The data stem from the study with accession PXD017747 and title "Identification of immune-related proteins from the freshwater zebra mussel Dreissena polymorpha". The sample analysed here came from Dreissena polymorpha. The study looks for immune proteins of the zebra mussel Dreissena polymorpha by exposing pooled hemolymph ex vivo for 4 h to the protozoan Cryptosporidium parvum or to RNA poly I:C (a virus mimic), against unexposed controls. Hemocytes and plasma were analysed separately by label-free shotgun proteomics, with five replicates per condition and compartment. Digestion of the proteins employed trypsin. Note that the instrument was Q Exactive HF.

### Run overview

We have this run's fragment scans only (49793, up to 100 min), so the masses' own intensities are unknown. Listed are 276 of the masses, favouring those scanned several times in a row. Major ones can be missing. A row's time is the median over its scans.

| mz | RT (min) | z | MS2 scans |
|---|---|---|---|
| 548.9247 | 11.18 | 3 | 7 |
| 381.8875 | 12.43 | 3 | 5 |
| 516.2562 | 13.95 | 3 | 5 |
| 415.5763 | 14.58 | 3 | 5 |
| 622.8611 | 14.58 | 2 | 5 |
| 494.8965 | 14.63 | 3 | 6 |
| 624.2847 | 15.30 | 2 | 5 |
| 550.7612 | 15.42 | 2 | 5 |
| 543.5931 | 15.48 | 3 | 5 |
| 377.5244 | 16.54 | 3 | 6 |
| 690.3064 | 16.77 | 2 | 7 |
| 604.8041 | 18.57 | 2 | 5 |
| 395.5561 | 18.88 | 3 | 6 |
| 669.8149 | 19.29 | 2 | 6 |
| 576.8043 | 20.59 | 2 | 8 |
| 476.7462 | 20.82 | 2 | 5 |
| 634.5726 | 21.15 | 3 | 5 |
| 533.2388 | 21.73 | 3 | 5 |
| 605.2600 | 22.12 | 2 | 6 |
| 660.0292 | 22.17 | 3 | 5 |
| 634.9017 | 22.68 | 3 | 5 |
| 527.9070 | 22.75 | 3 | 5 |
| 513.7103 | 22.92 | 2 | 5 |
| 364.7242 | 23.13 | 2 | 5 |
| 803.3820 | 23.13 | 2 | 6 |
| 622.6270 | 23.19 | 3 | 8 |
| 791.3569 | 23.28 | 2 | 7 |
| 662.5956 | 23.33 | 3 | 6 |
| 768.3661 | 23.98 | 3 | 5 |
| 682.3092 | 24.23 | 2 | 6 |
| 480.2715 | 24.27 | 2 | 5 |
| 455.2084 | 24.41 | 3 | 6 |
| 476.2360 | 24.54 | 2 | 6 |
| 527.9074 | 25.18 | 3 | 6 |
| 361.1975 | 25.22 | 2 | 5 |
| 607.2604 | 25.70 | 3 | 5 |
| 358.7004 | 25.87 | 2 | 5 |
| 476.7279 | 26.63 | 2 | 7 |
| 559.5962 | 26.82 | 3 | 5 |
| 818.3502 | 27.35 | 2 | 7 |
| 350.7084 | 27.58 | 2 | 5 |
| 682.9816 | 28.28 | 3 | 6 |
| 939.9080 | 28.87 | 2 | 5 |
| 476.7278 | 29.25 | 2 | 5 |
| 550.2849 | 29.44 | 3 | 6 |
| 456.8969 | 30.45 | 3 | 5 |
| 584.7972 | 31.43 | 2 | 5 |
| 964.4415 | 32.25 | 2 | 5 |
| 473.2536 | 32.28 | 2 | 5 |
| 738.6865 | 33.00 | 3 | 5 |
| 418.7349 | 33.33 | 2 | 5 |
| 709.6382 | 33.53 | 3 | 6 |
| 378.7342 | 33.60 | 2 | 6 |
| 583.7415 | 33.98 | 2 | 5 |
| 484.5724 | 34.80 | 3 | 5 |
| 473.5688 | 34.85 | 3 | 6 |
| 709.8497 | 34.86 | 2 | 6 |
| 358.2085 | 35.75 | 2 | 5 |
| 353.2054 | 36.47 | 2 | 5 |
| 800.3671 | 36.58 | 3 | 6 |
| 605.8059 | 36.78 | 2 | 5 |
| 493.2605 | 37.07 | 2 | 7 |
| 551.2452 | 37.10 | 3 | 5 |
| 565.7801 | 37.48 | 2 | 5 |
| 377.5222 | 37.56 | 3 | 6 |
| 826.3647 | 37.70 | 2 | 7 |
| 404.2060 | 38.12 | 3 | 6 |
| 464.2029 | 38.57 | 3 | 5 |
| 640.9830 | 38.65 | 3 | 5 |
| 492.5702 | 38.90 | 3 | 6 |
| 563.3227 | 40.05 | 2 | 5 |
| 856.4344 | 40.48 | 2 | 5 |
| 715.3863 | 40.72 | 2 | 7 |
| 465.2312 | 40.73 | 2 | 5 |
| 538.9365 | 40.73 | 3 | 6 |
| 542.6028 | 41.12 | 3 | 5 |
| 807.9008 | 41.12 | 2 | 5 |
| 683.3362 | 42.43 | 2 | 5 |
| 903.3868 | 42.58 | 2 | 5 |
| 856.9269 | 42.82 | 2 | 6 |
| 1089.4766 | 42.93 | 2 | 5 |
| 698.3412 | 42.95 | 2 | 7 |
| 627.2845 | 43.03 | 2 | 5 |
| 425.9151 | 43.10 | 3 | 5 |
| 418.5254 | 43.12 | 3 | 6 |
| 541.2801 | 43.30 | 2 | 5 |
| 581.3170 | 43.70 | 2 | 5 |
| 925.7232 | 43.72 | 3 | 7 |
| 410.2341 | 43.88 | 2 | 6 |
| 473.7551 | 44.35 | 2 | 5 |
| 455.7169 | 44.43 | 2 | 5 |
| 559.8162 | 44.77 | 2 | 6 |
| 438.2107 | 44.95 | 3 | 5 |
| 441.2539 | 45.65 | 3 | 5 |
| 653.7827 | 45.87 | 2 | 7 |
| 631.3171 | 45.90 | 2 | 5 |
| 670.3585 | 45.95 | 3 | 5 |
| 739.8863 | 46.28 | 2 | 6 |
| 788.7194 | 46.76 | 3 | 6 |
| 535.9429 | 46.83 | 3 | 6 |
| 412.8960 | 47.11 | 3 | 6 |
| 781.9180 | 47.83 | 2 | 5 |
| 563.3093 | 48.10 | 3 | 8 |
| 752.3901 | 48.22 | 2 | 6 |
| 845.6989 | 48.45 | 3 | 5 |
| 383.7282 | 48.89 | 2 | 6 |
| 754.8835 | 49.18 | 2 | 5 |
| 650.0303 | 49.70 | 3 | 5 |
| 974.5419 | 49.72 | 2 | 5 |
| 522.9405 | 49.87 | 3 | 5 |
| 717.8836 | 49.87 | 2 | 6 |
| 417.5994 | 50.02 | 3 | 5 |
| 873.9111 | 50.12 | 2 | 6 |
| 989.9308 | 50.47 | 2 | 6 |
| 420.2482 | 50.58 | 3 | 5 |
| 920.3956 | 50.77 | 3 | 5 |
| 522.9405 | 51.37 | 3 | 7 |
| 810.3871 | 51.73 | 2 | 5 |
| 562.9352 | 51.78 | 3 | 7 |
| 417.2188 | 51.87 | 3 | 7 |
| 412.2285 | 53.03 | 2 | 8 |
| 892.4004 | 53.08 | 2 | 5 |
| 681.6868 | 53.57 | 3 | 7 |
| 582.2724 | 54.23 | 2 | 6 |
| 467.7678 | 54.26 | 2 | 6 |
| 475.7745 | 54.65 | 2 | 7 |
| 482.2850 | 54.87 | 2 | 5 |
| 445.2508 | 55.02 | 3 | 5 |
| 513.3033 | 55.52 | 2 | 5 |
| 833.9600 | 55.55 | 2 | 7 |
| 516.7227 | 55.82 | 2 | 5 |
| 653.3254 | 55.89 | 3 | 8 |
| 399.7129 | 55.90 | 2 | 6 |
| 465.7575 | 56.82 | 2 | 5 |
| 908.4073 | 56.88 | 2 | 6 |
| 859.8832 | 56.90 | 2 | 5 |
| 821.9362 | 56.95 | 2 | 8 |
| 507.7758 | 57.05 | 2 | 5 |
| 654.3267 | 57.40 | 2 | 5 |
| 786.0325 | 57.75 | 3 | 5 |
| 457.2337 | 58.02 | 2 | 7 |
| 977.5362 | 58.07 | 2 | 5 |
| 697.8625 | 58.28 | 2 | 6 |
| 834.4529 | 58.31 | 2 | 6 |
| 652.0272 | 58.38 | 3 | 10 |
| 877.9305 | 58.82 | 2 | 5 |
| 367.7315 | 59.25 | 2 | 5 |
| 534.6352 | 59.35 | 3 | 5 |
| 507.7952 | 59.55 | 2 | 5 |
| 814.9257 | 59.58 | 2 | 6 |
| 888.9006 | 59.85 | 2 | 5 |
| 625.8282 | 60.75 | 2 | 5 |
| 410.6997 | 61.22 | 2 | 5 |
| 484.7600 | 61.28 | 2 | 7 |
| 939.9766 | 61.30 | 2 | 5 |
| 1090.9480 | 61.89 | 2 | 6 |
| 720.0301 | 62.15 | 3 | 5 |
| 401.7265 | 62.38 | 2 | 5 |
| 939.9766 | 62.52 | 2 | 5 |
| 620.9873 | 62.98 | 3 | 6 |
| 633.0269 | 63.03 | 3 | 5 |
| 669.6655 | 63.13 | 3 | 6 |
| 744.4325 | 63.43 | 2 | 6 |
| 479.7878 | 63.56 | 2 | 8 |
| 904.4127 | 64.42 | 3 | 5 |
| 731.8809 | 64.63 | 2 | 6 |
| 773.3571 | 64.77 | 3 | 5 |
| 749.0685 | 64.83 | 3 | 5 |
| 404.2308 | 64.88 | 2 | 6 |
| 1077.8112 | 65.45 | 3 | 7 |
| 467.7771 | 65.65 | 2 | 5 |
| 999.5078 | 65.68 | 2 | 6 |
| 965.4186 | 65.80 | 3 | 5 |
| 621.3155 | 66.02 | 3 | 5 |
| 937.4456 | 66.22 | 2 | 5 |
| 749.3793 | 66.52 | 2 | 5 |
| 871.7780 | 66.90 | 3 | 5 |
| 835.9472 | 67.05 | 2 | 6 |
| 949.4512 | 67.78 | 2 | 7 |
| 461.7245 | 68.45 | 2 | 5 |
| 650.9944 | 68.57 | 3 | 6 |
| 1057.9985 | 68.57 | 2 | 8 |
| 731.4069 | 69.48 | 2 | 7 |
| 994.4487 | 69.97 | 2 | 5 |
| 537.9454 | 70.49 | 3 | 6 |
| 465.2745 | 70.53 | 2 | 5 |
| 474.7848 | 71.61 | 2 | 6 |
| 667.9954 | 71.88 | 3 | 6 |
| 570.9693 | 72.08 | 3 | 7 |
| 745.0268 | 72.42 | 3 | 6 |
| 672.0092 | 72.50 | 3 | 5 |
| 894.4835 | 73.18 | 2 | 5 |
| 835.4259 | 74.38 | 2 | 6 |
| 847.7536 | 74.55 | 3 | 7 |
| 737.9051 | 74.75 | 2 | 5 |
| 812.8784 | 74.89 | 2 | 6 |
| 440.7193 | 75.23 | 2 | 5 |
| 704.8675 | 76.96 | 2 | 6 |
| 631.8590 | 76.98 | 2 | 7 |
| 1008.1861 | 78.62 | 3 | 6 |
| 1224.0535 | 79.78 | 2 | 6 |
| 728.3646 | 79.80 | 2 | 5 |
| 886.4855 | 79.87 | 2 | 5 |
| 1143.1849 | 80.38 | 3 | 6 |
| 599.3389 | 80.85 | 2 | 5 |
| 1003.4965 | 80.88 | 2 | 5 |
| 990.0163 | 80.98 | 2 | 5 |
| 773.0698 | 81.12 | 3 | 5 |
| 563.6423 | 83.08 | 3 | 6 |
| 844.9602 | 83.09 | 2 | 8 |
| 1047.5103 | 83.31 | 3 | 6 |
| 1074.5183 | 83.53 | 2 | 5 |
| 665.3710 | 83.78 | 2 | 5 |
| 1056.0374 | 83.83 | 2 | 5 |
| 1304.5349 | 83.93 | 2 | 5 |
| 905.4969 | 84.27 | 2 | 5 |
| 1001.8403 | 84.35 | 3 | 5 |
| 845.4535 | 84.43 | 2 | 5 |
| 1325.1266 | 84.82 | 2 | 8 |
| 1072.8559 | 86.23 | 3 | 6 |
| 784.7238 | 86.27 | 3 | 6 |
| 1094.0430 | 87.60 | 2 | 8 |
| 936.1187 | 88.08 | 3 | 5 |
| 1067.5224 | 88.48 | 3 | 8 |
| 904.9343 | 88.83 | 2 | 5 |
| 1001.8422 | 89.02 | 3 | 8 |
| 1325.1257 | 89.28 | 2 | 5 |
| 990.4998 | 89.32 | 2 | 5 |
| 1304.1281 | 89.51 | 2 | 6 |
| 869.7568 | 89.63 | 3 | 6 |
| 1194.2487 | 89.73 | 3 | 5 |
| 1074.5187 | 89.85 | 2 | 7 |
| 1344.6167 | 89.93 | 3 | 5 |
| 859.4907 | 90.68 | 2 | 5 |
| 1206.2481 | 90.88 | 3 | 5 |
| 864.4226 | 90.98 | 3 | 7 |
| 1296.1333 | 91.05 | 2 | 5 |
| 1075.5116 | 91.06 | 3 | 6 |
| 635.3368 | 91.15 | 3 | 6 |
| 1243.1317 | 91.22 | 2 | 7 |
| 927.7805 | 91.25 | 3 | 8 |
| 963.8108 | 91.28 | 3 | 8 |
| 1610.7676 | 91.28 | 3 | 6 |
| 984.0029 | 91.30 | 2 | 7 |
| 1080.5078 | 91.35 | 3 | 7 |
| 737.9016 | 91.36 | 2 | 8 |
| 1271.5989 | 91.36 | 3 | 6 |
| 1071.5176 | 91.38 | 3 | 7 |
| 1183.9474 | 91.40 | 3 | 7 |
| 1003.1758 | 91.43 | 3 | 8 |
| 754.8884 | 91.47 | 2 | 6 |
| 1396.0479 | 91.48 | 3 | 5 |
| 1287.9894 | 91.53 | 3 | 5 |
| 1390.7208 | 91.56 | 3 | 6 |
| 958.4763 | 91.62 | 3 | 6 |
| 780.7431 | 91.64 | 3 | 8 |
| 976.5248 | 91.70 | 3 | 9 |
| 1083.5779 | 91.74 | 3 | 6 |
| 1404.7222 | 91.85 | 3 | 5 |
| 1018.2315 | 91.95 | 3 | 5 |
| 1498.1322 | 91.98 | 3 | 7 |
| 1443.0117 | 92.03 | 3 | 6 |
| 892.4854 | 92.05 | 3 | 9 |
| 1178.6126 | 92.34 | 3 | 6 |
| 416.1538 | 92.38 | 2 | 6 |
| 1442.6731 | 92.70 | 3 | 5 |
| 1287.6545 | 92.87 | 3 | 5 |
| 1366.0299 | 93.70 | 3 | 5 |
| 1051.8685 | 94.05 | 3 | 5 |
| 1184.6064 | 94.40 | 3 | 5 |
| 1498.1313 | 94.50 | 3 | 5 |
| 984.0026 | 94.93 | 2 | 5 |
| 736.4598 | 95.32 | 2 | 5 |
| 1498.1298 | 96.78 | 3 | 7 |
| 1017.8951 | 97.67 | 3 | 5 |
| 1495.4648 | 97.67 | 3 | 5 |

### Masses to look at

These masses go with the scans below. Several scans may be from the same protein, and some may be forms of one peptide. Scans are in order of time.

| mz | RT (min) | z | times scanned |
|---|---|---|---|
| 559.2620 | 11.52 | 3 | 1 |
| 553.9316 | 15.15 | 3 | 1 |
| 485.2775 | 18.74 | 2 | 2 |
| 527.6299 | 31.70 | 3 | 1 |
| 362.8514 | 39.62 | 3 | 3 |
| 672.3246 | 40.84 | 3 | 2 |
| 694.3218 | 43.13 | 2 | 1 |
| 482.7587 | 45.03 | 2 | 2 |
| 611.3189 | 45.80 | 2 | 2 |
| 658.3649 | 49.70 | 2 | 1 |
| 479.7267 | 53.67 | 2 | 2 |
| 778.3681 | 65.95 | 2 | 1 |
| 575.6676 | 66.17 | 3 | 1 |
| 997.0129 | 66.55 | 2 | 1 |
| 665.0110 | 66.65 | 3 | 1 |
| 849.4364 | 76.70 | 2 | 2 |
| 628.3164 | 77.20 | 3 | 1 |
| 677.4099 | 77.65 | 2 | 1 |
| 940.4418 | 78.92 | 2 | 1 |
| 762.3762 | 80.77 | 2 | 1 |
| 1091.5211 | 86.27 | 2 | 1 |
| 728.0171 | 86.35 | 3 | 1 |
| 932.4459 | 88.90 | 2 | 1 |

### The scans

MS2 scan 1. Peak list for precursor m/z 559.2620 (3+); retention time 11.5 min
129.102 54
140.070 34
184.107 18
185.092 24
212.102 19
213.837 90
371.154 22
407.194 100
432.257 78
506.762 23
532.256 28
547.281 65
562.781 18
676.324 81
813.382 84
Possible peptides:
1) QTGTM(+15.99)EAKHEDSGIR - fairly high, 90%
Marked peaks:
212.102  b2-H2O
371.154  b4-NH3
407.194  y7++
432.257  y4
506.762  y9++
547.281  y5
676.324  y6
813.382  y7

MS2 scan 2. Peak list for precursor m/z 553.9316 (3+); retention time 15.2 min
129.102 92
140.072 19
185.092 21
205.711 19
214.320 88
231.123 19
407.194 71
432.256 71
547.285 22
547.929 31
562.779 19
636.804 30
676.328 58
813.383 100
Relative to scan 1, this peptide measures about 15.99 Da lighter. Recurring here: that scan's y4, y5, y6, y7 and y7++.
Possible peptides:
1) QTGTMEAKHEDSGIR - fairly high, 90%
Marked peaks:
407.194  y7++
432.256  y4
547.285  y5
547.929  precursor-H2O+++
562.779  y10-NH3++
636.804  y11++
676.328  y6
813.383  y7

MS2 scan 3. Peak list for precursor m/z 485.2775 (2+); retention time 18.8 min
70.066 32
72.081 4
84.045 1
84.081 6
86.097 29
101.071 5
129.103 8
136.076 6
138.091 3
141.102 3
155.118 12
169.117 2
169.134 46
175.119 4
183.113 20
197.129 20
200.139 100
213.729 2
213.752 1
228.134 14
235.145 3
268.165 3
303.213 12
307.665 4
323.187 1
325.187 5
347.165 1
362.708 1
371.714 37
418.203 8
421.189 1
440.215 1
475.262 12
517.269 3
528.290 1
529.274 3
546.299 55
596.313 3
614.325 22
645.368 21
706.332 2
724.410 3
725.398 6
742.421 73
Possible peptides:
1) NLPVAGDRK - high, 98%
Marked peaks:
70.066  immonium P
72.081  immonium V
84.081  immonium K-NH3
86.097  immonium L/I
129.103  y1-H2O
169.134  internal PV-CO
197.129  internal PV
200.139  a2
228.134  b2
268.165  internal PVA
303.213  y2
323.187  y6++
325.187  b3
362.708  y7-H2O++
371.714  y7++
440.215  internal PVAGD
475.262  y4
528.290  y5-H2O
529.274  y5-NH3
546.299  y5
596.313  internal PVAGDR
645.368  y6
724.410  y7-H2O
725.398  y7-NH3
742.421  y7

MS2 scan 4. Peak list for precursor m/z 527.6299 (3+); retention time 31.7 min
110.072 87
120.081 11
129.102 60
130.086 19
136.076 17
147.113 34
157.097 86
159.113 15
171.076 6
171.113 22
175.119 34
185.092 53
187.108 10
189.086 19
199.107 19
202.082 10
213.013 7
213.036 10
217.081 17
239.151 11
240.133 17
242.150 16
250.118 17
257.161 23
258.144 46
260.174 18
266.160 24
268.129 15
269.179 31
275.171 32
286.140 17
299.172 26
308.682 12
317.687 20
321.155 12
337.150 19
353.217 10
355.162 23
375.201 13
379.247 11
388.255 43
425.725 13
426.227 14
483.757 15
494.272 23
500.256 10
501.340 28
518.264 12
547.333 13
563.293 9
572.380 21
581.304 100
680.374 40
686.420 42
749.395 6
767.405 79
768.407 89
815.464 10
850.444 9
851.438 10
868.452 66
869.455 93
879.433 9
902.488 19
Possible peptides:
1) HKISVNSENALLQK - high, 99%
Marked peaks:
110.072  immonium H
129.102  y1-H2O
130.086  y1-NH3
147.113  y1
257.161  y2-H2O
258.144  y2-NH3
266.160  b2
275.171  y2
299.172  internal NAL
375.201  b7-NH3++
379.247  b3
388.255  y3
500.256  y9-NH3++
501.340  y4
547.333  b5-H2O
572.380  y5
686.420  y6
749.395  b7-NH3
815.464  y7
902.488  y8

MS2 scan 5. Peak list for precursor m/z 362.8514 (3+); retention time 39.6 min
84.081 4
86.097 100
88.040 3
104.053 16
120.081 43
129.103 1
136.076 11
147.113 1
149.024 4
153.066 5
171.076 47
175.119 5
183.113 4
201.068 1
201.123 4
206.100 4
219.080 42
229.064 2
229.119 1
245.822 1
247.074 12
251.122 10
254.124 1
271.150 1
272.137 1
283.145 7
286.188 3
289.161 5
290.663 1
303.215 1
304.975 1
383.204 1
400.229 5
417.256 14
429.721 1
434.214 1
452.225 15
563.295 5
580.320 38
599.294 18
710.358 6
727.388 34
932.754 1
Possible peptides:
1) IDMFYNRK - high, 99%
Marked peaks:
84.081  immonium K-NH3
86.097  immonium L/I
88.040  immonium D
104.053  immonium M
120.081  immonium F
129.103  y1-H2O
136.076  immonium Y
147.113  y1
201.123  a2
219.080  internal DM-CO
229.119  b2
247.074  internal DM
271.150  internal NR
286.188  y2-NH3
290.663  y4++
303.215  y2
400.229  y3-NH3
417.256  y3
429.721  y6++
434.214  internal YNR
563.295  y4-NH3
580.320  y4
710.358  y5-NH3
727.388  y5

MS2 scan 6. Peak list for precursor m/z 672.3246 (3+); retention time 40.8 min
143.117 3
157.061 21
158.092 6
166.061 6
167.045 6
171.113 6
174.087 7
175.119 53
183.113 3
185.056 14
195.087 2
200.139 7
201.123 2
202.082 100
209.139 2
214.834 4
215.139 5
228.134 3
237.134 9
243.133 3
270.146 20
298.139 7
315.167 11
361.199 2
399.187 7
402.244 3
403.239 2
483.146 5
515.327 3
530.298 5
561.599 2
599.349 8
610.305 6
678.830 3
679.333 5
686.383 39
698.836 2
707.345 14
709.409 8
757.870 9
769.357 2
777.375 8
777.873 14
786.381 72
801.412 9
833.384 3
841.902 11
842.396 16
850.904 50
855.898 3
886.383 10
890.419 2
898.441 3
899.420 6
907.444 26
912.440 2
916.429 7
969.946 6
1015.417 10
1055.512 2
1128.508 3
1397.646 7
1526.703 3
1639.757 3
Possible peptides:
1) SNLEGTGHFRDDSPVLDR - high, 99%
Marked peaks:
158.092  y1-NH3
174.087  a2
175.119  y1
185.056  b2-NH3
195.087  internal GH
200.139  internal NL-CO
202.082  b2
215.139  internal LE-CO
228.134  internal NL
243.133  internal LE
298.139  b3-NH3
315.167  b3
399.187  internal DSPV
599.349  y5
610.305  y10++
678.830  y11++
679.333  y11++ isotope
686.383  y6
698.836  y12-NH3++
707.345  y12++
757.870  y13++
777.375  y14-H2O++
777.873  y14-NH3++
786.381  y14++
801.412  y7
841.902  y15-H2O++
842.396  y15-NH3++
850.904  y15++
899.420  y8-NH3
907.444  y16++
916.429  y8
1055.512  y9-NH3

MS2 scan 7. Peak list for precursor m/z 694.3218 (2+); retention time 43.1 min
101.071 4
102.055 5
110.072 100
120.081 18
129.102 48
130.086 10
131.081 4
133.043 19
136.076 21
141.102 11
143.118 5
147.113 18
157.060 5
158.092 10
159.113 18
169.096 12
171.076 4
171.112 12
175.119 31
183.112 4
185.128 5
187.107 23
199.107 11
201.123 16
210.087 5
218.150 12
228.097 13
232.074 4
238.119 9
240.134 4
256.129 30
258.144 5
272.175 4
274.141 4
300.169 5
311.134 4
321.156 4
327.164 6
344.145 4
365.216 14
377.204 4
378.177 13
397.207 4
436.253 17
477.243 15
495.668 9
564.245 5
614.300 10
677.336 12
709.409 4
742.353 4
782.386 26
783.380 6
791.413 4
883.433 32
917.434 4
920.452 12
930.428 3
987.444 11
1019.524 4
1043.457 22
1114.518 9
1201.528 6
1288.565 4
Possible peptides: not identified

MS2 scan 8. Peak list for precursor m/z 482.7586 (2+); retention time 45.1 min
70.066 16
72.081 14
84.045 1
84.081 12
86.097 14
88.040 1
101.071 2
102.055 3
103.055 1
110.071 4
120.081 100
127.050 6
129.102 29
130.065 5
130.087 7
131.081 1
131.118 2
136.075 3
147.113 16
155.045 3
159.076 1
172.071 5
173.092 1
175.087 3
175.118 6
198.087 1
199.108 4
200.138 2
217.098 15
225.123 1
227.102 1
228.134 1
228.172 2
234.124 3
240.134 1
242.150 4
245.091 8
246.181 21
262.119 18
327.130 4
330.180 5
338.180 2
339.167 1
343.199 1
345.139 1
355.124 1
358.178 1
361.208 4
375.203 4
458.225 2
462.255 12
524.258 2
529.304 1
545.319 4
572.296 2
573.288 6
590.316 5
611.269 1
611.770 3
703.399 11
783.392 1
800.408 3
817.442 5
Possible peptides:
1) FNLQTDVK - high, 99%
Marked peaks:
72.081  immonium V
84.045  immonium Q-NH3
84.081  immonium K-NH3
86.097  immonium L/I
88.040  immonium D
101.071  immonium Q
120.081  immonium F
129.102  y1-H2O
130.087  y1-NH3
147.113  y1
200.138  internal NL-CO
228.134  internal NL
228.172  y2-H2O
234.124  a2
242.150  internal LQ
245.091  b2-NH3
246.181  y2
262.119  b2
327.130  internal QTD-H2O
343.199  y3-H2O
345.139  internal QTD
358.178  b3-NH3
361.208  y3
375.203  b3
458.225  internal LQTD
462.255  y4
573.288  y5-NH3
590.316  y5
703.399  y6
817.442  y7

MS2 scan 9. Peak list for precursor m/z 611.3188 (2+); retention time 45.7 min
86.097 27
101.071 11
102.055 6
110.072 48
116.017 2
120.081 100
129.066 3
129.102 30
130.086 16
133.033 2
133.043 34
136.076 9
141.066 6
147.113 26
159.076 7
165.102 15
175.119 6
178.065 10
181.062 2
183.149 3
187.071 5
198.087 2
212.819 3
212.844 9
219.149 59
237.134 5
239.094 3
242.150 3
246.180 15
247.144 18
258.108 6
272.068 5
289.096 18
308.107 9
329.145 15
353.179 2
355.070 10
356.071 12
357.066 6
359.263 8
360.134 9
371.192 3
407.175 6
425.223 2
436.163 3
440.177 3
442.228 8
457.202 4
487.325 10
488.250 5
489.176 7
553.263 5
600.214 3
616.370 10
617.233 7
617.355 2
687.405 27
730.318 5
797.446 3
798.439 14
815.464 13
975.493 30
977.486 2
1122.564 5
Possible peptides:
1) VFC(+57.02)QAEQIVK - high, 99%
Marked peaks:
86.097  immonium L/I
101.071  immonium Q
102.055  immonium E
120.081  immonium F
129.102  y1-H2O
130.086  y1-NH3
133.043  immonium C(cam)
147.113  y1
219.149  a2
242.150  internal QI
246.180  y2
247.144  b2
258.108  internal EQ
289.096  internal C(+57.02)Q
308.107  internal FC(+57.02)
329.145  internal QAE
353.179  internal EQI-H2O
359.263  y3
360.134  internal C(+57.02)QA
371.192  internal EQI
407.175  b3
436.163  internal FC(+57.02)Q
442.228  internal AEQI
457.202  internal QAEQ
487.325  y4
488.250  y8++
489.176  internal C(+57.02)QAE
616.370  y5
687.405  y6
797.446  y7-H2O
798.439  y7-NH3
815.464  y7
975.493  y8
1122.564  y9

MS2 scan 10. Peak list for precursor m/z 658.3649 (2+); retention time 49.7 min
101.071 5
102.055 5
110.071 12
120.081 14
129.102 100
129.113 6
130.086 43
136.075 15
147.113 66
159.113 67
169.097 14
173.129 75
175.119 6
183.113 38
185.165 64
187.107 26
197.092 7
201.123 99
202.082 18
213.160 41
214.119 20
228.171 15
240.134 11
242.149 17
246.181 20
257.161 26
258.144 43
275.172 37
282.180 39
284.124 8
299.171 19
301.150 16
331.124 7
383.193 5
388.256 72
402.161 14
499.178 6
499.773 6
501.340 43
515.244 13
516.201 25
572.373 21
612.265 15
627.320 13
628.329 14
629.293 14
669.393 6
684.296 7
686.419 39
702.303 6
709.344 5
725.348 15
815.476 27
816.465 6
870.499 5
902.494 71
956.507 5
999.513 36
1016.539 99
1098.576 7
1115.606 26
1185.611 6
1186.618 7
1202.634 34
Relative to scan 4, the neutral mass is about 265.15 Da lighter. Shared peaks include that scan's y1, y2, y3, y4, y5, y6 and y8.
Possible peptides:
1) ISVNSENALLQK - high, 99%
Marked peaks:
101.071  immonium Q
102.055  immonium E
129.102  y1-H2O
130.086  y1-NH3
147.113  y1
159.113  internal SV-CO
169.097  internal SV-H2O
173.129  a2
183.113  b2-H2O
187.107  internal SV
201.123  b2
202.082  internal NS
214.119  internal VN
242.149  internal LQ
257.161  y2-H2O
258.144  y2-NH3
275.172  y2
282.180  b3-H2O
299.171  internal NAL
301.150  internal SVN
331.124  internal NSE
388.256  y3
402.161  internal SENA
501.340  y4
572.373  y5
669.393  y6-NH3
686.419  y6
902.494  y8
999.513  y9-NH3
1016.539  y9
1098.576  y10-NH3
1115.606  y10
1185.611  y11-NH3
1186.618  y11-NH3 isotope
1202.634  y11

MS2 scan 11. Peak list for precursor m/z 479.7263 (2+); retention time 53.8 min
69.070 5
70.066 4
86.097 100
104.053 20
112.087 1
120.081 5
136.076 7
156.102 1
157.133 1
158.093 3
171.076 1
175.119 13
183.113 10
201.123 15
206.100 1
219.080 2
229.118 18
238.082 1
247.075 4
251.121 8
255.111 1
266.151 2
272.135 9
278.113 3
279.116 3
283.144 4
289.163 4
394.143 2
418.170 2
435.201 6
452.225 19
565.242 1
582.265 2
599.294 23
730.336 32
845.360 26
Against scan 5, this peptide measures about 128.09 Da lighter. The peaks in common include that scan's b2. Shifted by that mass: that scan's y2 to 175.119 (y1 here), y3 to 289.163 (y2 here), y4 to 452.225 (y3 here), y5 to 599.294 (y4 here).
Possible peptides:
1) IDMFYNR - high, 99%
Marked peaks:
86.097  immonium L/I
104.053  immonium M
112.087  immonium R-NH3
120.081  immonium F
136.076  immonium Y
158.093  y1-NH3
175.119  y1
201.123  a2
219.080  internal DM-CO
229.118  b2
247.075  internal DM
251.121  internal MF-CO
272.135  y2-NH3
278.113  internal YN
279.116  internal MF
289.163  y2
394.143  internal DMF
435.201  y3-NH3
452.225  y3
582.265  y4-NH3
599.294  y4
730.336  y5
845.360  y6

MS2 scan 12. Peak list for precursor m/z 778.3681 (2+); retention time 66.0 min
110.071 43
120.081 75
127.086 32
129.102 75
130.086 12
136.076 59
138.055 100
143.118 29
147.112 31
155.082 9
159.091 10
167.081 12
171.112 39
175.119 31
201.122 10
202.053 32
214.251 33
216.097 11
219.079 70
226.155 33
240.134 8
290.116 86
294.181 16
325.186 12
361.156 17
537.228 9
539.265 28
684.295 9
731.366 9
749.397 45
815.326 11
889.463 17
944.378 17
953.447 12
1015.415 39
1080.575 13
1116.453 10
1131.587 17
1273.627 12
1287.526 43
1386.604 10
Possible peptides:
1) AM(+15.99)AALEGM(+15.99)PINMFK - high, 99%
Marked peaks:
120.081  immonium F
129.102  y1-H2O
130.086  y1-NH3
147.112  y1
155.082  b2-CH4SO
219.079  b2
290.116  b3
294.181  y2
325.186  internal PIN
361.156  b4
539.265  y4
749.397  y6
889.463  y8-CH4SO
953.447  y8
1131.587  y10-CH4SO
Looks chimeric with: AVVGNTAEMFC(+57.02)MAR (2+), giving b2 171.112, y1 175.119, y4 537.228, y5 684.295, y7 944.378, y8 1015.415, y11 1287.526

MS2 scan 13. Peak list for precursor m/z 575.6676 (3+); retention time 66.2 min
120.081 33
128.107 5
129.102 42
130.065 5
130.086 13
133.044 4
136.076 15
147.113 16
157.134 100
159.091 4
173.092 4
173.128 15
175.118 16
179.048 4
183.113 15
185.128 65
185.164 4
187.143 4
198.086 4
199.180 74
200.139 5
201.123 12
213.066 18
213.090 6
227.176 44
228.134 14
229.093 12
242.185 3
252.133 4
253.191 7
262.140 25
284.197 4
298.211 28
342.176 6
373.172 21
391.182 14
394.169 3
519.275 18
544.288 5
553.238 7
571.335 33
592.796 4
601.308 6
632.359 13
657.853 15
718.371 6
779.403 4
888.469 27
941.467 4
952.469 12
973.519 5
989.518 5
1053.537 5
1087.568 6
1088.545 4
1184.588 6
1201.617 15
Possible peptides:
1) ALLLLNNNNILKEDK - high, 99%
Marked peaks:
129.102  y1-H2O
130.086  y1-NH3
147.113  y1
157.134  a2
185.128  b2
199.180  internal LL-CO
200.139  internal LN-CO
227.176  internal LL
228.134  internal LN
229.093  internal NN
242.185  internal LK
262.140  y2
298.211  b3
342.176  internal LNN
373.172  y3-H2O
391.182  y3
519.275  y4
544.288  y9++
592.796  y10-NH3++
601.308  y10++
632.359  y5
657.853  y11++
973.519  y8
1087.568  y9
1184.588  y10-NH3
1201.617  y10

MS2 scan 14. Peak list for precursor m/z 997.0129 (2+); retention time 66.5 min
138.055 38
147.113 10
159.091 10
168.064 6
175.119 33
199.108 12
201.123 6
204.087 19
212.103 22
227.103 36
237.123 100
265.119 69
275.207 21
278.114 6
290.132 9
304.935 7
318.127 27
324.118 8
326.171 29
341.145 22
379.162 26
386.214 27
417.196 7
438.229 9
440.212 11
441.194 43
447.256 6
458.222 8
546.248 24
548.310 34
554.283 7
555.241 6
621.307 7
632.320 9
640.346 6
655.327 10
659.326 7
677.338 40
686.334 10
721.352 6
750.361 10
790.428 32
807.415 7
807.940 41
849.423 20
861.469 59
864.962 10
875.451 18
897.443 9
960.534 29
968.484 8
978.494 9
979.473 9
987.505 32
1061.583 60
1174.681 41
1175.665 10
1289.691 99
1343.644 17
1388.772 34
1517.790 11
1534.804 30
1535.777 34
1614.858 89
Possible peptides:
1) TYNPEVDLTVAIETGDKK - high, 99%
Marked peaks:
147.113  y1
199.108  internal PE-CO
201.123  internal TV
212.103  internal NP
227.103  internal PE
237.123  a2
265.119  b2
275.207  y2
278.114  internal YN
326.171  internal PEV
341.145  internal NPE
379.162  b3
440.212  internal NPEV
447.256  y4
548.310  y5
554.283  internal PEVDL
655.327  internal PEVDLT
659.326  y6-H2O
677.338  y6
790.428  y7
807.940  y15++
861.469  y8
864.962  y16++
960.534  y9
1061.583  y10
1174.681  y11
1289.691  y12
1388.772  y13
1517.790  y14
1614.858  y15

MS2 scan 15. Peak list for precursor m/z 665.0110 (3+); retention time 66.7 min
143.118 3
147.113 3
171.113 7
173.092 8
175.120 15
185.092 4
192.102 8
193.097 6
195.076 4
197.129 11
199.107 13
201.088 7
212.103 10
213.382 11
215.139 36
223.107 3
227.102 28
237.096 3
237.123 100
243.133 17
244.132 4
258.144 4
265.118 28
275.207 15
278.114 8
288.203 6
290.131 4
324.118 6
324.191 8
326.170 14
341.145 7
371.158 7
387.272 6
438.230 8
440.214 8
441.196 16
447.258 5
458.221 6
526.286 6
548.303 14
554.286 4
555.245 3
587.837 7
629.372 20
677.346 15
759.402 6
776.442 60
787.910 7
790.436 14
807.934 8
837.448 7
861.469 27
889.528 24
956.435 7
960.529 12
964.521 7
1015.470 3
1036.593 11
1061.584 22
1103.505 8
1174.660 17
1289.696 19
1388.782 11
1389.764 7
The same neutral mass as scan 14, at another charge and at about the same time. The peaks in common include that scan's y6, y7, y8, y9, y10, y11, y12 and y15++.
Possible peptides:
1) TYNPEVDLTVAIETGDKK - high, 99%
Marked peaks:
143.118  internal VA-CO
147.113  y1
171.113  internal VA
197.129  internal LT-H2O
199.107  internal PE-CO
212.103  internal NP
215.139  internal LT
227.102  internal PE
237.123  a2
243.133  internal IE
265.118  b2
275.207  y2
278.114  internal YN
326.170  internal PEV
341.145  internal NPE
440.214  internal NPEV
441.196  internal PEVD
447.258  y4
548.303  y5
554.286  internal PEVDL
587.837  y11++
677.346  y6
759.402  y14++
790.436  y7
807.934  y15++
861.469  y8
960.529  y9
1015.470  b9-H2O
1061.584  y10
1174.660  y11
1289.696  y12

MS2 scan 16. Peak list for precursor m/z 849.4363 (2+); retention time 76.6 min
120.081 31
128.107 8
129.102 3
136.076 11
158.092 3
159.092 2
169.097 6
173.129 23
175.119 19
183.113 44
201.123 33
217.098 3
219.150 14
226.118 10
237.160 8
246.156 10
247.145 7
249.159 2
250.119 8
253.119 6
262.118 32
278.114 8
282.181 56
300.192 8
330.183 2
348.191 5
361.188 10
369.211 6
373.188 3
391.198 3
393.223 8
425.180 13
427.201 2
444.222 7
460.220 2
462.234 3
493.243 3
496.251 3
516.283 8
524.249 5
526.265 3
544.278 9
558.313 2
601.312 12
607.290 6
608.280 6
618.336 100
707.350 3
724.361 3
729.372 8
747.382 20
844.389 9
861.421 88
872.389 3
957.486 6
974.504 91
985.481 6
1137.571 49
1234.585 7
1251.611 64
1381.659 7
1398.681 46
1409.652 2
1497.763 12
Possible peptides:
1) VTVFNYINEPQFAR - high, 99%
Marked peaks:
120.081  immonium F
136.076  immonium Y
158.092  y1-NH3
173.129  a2
175.119  y1
183.113  b2-H2O
201.123  b2
219.150  internal VF-CO
226.118  internal PQ
246.156  y2
247.145  internal VF
250.119  internal NY-CO
262.118  internal FN
278.114  internal NY
282.181  b3-H2O
300.192  b3
330.183  internal TVF-H2O
348.191  internal TVF
361.188  internal VFN
373.188  internal PQF
391.198  internal NYI
393.223  y3
425.180  internal FNY
444.222  internal PQFA
462.234  internal TVFN
524.249  internal VFNY
544.278  b5-NH3
601.312  y5-NH3
618.336  y5
724.361  b6
729.372  y6-H2O
747.382  y6
844.389  y7-NH3
861.421  y7
957.486  y8-NH3
974.504  y8
1137.571  y9
1234.585  y10-NH3
1251.611  y10
1381.659  y11-NH3
1398.681  y11

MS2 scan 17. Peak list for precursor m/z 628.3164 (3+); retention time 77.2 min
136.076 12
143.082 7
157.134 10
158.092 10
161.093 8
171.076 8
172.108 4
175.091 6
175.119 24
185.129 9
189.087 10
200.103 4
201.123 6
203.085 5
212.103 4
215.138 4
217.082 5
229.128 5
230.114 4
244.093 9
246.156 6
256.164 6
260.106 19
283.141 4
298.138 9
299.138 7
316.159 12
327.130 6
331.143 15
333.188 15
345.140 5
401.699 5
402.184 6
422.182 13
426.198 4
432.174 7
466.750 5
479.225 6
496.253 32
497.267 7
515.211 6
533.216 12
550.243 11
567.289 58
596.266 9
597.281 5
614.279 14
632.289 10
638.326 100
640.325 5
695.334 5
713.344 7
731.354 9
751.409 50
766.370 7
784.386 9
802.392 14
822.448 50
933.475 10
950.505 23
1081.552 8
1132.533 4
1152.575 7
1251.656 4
Possible peptides:
1) STQDTVVAMQALAAYSAR - high, 99%
Marked peaks:
136.076  immonium Y
143.082  internal AA
157.134  internal AL-CO
158.092  y1-NH3
161.093  a2
171.076  b2-H2O
172.108  internal QA-CO
175.091  internal AM-CO
175.119  y1
185.129  internal AL
189.087  b2
200.103  internal QA
201.123  internal TV
203.085  internal AM
212.103  internal TQ-H2O
217.082  internal DT
229.128  y2-NH3
230.114  internal TQ
244.093  internal QD
246.156  y2
256.164  internal ALA
260.106  internal MQ
299.138  b3-H2O
316.159  y3-NH3
327.130  internal TQD-H2O
331.143  internal AMQ
333.188  y3
345.140  internal TQD
402.184  internal AMQA
432.174  b4
466.750  y9-H2O++
479.225  y4-NH3
496.253  y4
515.211  b5-H2O
533.216  b5
567.289  y5
614.279  b6-H2O
632.289  b6
638.326  y6
713.344  b7-H2O
731.354  b7
751.409  y7
784.386  b8-H2O
802.392  b8
822.448  y8
933.475  y9-NH3
950.505  y9
1081.552  y10
1132.533  b11
1152.575  y11
1251.656  y12

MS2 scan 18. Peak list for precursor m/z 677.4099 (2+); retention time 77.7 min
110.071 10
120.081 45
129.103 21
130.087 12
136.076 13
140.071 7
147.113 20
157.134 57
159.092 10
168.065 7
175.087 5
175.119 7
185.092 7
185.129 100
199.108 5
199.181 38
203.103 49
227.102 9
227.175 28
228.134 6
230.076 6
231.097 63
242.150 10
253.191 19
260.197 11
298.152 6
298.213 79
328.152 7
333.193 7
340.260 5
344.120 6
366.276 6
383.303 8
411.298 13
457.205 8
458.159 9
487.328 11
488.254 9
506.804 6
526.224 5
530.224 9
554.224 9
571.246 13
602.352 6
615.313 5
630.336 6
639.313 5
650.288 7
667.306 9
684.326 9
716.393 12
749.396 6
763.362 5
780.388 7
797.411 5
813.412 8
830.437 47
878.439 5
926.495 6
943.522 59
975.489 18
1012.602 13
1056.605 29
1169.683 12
Relative to scan 13, the neutral mass is about 371.18 Da lighter. Recurring here: scan 13's b2, b3 and y1. Moved by the same mass: scan 13's y8 to 602.352 (y5 here), y9 to 716.393 (y6 here), y10 to 830.437 (y7 here).
Possible peptides:
1) ALLLLNNN(+0.98)NILK - fairly high, 85%
2) ALLLLNNNN(+0.98)ILK - very low, 10%
Marked peaks for the leading candidate:
129.103  y1-H2O
130.087  y1-NH3
147.113  y1
157.134  a2
185.129  b2
199.181  internal LL-CO
227.175  internal LL
228.134  internal LN
230.076  internal NN(+0.98)
260.197  y2
298.213  b3
340.260  internal LLL
344.120  internal NNN(+0.98)
383.303  a4
411.298  b4
457.205  internal LNNN(+0.98)
458.159  internal NNN(+0.98)N
487.328  y4
602.352  y5
716.393  y6
813.412  y7-NH3
830.437  y7
926.495  y8-NH3
943.522  y8
1056.605  y9
1169.683  y10

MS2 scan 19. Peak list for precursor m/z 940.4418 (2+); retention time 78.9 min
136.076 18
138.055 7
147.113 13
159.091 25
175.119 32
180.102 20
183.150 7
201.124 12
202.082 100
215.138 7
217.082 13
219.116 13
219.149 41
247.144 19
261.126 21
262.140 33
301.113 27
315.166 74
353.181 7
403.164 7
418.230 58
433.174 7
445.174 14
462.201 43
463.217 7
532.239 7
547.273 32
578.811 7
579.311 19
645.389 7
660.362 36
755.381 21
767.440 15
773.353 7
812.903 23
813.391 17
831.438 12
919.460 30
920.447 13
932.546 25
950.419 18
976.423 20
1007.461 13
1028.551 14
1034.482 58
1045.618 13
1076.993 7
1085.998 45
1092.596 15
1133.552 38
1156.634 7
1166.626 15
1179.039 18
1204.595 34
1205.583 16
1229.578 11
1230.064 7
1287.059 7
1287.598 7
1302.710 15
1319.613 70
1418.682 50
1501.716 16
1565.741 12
Possible peptides:
1) SNLM(+15.99)VDAVDC(+57.02)VLEGVDK - high, 99%
Marked peaks:
147.113  y1
202.082  b2
261.126  internal LM(+15.99)
262.140  y2
315.166  b3
418.230  y4
433.174  internal M(+15.99)VDA
445.174  b4-NH3
462.201  b4
547.273  y5
660.362  y6
919.460  y8
1034.482  y9
1133.552  y10
1204.595  y11
1319.613  y12
1418.682  y13
1501.716  y14-CH4SO

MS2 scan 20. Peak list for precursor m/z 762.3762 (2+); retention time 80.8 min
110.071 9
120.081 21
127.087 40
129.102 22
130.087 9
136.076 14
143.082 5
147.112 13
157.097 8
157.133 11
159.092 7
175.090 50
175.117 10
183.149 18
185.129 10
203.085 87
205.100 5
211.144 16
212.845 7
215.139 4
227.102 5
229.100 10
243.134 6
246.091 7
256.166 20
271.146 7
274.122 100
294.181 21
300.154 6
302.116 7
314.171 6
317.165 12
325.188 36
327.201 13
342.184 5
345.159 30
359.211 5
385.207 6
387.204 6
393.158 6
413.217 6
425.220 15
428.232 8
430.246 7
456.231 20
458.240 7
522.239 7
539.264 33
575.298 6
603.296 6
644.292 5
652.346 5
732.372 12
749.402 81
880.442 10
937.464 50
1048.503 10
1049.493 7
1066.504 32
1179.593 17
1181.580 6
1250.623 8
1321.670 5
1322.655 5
Compared with scan 12, the neutral mass is about 31.98 Da lighter. Recurring here: scan 12's y1, y2, y4 and y6.
Possible peptides:
1) AMAALEGMPINMFK - high, 99%
Marked peaks:
120.081  immonium F
129.102  y1-H2O
130.087  y1-NH3
143.082  internal AA
147.112  y1
157.133  internal AL-CO
175.090  a2
183.149  internal PI-CO
185.129  internal AL
203.085  b2
211.144  internal PI
215.139  internal LE-CO
229.100  internal MP
243.134  internal LE
246.091  internal NM
256.166  internal AAL
274.122  b3
294.181  y2
300.154  internal LEG
314.171  internal ALE
317.165  a4
325.188  internal PIN
342.184  internal MPI
345.159  b4
385.207  internal AALE
387.204  internal MAAL
393.158  internal NMF
425.220  y3
430.246  a5
456.231  internal MPIN
458.240  b5
522.239  y4-NH3
539.264  y4
603.296  internal PINMF
652.346  y5
732.372  y6-NH3
749.402  y6
880.442  y7
937.464  y8
1048.503  y9-H2O
1066.504  y9
1179.593  y10
1250.623  y11
1321.670  y12

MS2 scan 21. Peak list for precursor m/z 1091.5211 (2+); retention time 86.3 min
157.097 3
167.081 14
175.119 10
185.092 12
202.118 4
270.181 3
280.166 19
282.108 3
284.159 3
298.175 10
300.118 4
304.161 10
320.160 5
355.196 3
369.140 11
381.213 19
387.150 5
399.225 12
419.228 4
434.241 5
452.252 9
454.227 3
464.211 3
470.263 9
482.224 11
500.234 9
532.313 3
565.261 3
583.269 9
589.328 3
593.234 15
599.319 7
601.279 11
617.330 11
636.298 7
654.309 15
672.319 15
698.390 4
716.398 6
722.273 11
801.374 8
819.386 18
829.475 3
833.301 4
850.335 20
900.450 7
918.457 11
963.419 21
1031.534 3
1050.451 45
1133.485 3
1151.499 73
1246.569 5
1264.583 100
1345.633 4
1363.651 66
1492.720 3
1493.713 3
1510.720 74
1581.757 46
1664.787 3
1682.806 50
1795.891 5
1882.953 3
Possible peptides:
1) SDPSLTAFVLTSLQEC(+57.02)EER - high, 98%
Marked peaks:
157.097  internal PS-CO
167.081  internal PS-H2O
175.119  y1
185.092  internal PS
280.166  internal PSL-H2O
282.108  b3-H2O
298.175  internal PSL
300.118  b3
304.161  y2
320.160  internal TAF
369.140  b4-H2O
387.150  b4
399.225  internal PSLT
419.228  internal TAFV
470.263  internal PSLTA
482.224  b5-H2O
500.234  b5
583.269  b6-H2O
593.234  y4
601.279  b6
617.330  internal PSLTAF
654.309  b7-H2O
672.319  b7
722.273  y5
801.374  b8-H2O
819.386  b8
833.301  y6-NH3
850.335  y6
900.450  b9-H2O
918.457  b9
963.419  y7
1031.534  b10
1050.451  y8
1133.485  y9-H2O
1151.499  y9
1246.569  y10-H2O
1264.583  y10
1345.633  y11-H2O
1363.651  y11
1492.720  y12-H2O
1493.713  y12-H2O isotope
1510.720  y12
1581.757  y13
1664.787  y14-H2O
1682.806  y14
1795.891  y15

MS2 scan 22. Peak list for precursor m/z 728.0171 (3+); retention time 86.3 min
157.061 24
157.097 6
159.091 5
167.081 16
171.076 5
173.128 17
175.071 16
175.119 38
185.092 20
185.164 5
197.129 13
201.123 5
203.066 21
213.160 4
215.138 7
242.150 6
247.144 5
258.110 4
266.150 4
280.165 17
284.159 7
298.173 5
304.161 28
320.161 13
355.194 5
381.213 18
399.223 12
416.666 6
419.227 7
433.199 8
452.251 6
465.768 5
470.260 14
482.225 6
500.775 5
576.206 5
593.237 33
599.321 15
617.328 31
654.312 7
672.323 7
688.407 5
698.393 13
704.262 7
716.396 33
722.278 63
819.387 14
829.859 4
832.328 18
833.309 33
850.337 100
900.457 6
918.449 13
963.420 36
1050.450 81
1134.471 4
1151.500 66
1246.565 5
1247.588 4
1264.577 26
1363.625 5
The same neutral mass as scan 21, in a different charge state and at about the same time. Recurring here: that scan's y2, y4, y5, y6, y7, y8, y9 and y10.
Possible peptides:
1) SDPSLTAFVLTSLQEC(+57.02)EER - high, 99%
Marked peaks:
157.097  internal PS-CO
167.081  internal PS-H2O
173.128  internal SL-CO
175.071  a2
175.119  y1
185.092  internal PS
185.164  internal VL-CO
197.129  internal LT-H2O
201.123  internal SL
203.066  b2
213.160  internal VL
215.138  internal LT
242.150  internal LQ
247.144  internal FV
258.110  internal QE
304.161  y2
320.161  internal TAF
399.223  internal PSLT
416.666  y6-H2O++
419.227  internal TAFV
433.199  y3
470.260  internal PSLTA
482.225  b5-H2O
576.206  y4-NH3
593.237  y4
617.328  internal PSLTAF
654.312  b7-H2O
672.323  b7
704.262  y5-H2O
722.278  y5
819.387  b8
832.328  y6-H2O
833.309  y6-NH3
850.337  y6
918.449  b9
963.420  y7
1050.450  y8
1134.471  y9-NH3
1151.500  y9
1246.565  y10-H2O
1264.577  y10

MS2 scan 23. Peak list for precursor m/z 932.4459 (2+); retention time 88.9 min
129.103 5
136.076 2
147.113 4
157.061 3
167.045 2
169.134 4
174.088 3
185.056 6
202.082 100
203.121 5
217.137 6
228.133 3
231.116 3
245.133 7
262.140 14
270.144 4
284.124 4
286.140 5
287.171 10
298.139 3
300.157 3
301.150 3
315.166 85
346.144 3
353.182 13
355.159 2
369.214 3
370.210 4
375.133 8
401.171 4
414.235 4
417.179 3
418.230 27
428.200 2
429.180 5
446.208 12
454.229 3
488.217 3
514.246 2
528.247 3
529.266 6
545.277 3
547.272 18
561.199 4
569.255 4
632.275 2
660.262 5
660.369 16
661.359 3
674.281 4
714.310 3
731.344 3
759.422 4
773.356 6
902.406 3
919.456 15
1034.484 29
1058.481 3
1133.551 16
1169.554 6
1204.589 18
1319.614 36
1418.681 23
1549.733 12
Against scan 19, this peptide measures about 15.99 Da lighter. The peaks in common include that scan's y4, y5, y8, y9, y10, y11, y12 and y13. Moved by the same mass: scan 19's b4 to 446.208.
Possible peptides:
1) SNLMVDAVDC(+57.02)VLEGVDK - high, 99%
Marked peaks:
129.103  y1-H2O
147.113  y1
174.088  a2
185.056  b2-NH3
202.082  b2
203.121  internal MV-CO
217.137  internal LM-CO
228.133  internal NL
231.116  internal MV
245.133  internal LM
262.140  y2
286.140  internal VDA
287.171  a3
298.139  b3-NH3
300.157  internal LEG
315.166  b3
346.144  internal MVD
375.133  internal VDC(+57.02)
417.179  internal MVDA
418.230  y4
428.200  b4-H2O
429.180  b4-NH3
446.208  b4
488.217  internal DC(+57.02)VL
528.247  b5-NH3
529.266  y5-H2O
545.277  b5
547.272  y5
714.310  b7-NH3
731.344  b7
759.422  y7
919.456  y8
1034.484  y9
1133.551  y10
1204.589  y11
1319.614  y12
1418.681  y13
1549.733  y14

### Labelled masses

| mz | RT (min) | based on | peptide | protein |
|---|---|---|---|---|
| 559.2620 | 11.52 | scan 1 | QTGTM(+15.99)EAKHEDSGIR | NTR domain-containing protein (A0A9D4JWL6) |
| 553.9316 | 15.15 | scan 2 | QTGTMEAKHEDSGIR | NTR domain-containing protein (A0A9D4JWL6) |
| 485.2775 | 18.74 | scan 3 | NLPVAGDRK | NTR domain-containing protein (A0A9D4JWL6) |
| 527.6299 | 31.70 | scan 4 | HKISVNSENALLQK | NTR domain-containing protein (A0A9D4JWL6) |
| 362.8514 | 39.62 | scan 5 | IDMFYNRK | NTR domain-containing protein (A0A9D4JWL6) |
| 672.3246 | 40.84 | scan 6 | SNLEGTGHFRDDSPVLDR | NTR domain-containing protein (A0A9D4JWL6) |
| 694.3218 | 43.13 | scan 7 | unlabelled | - |
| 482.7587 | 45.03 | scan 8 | FNLQTDVK | NTR domain-containing protein (A0A9D4JWL6) |
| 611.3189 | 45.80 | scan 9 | VFC(+57.02)QAEQIVK | NTR domain-containing protein (A0A9D4JWL6) |
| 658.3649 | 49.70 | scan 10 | ISVNSENALLQK | NTR domain-containing protein (A0A9D4JWL6) |
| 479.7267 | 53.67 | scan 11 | IDMFYNR | NTR domain-containing protein (A0A9D4JWL6) |
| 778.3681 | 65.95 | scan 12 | AM(+15.99)AALEGM(+15.99)PINMFK | NTR domain-containing protein (A0A9D4JWL6) |
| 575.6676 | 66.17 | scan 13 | ALLLLNNNNILKEDK | NTR domain-containing protein (A0A9D4JWL6) |
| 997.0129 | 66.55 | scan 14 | TYNPEVDLTVAIETGDKK | NTR domain-containing protein (A0A9D4JWL6) |
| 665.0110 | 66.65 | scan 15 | TYNPEVDLTVAIETGDKK | NTR domain-containing protein (A0A9D4JWL6) |
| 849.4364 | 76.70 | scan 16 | VTVFNYINEPQFAR | NTR domain-containing protein (A0A9D4JWL6) |
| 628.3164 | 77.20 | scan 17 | STQDTVVAMQALAAYSAR | NTR domain-containing protein (A0A9D4JWL6) |
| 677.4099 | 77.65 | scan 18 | ALLLLNNN(+0.98)NILK (site uncertain) | NTR domain-containing protein (A0A9D4JWL6) |
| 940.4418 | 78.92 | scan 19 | SNLM(+15.99)VDAVDC(+57.02)VLEGVDK | NTR domain-containing protein (A0A9D4JWL6) |
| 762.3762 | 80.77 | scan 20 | AMAALEGMPINMFK | NTR domain-containing protein (A0A9D4JWL6) |
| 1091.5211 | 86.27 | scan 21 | SDPSLTAFVLTSLQEC(+57.02)EER | NTR domain-containing protein (A0A9D4JWL6) |
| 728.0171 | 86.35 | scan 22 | SDPSLTAFVLTSLQEC(+57.02)EER | NTR domain-containing protein (A0A9D4JWL6) |
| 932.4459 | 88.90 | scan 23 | SNLMVDAVDC(+57.02)VLEGVDK | NTR domain-containing protein (A0A9D4JWL6) |

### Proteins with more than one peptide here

- Scans 1, 2, 3, 4, 5, 6, 8, 9, 10, 11, 12, 13, 14, 15, 16, 17, 18, 19, 20, 21, 22 and 23: 17 peptides of NTR domain-containing protein (DPMN_128611, A0A9D4JWL6). These scans cover residues 59-73, 330-343, 483-499, 527-541, 580-589, 607-624, 637-655, 665-678, 768-817, 821-829, 844-851 and 945-952 of its 1228 residues.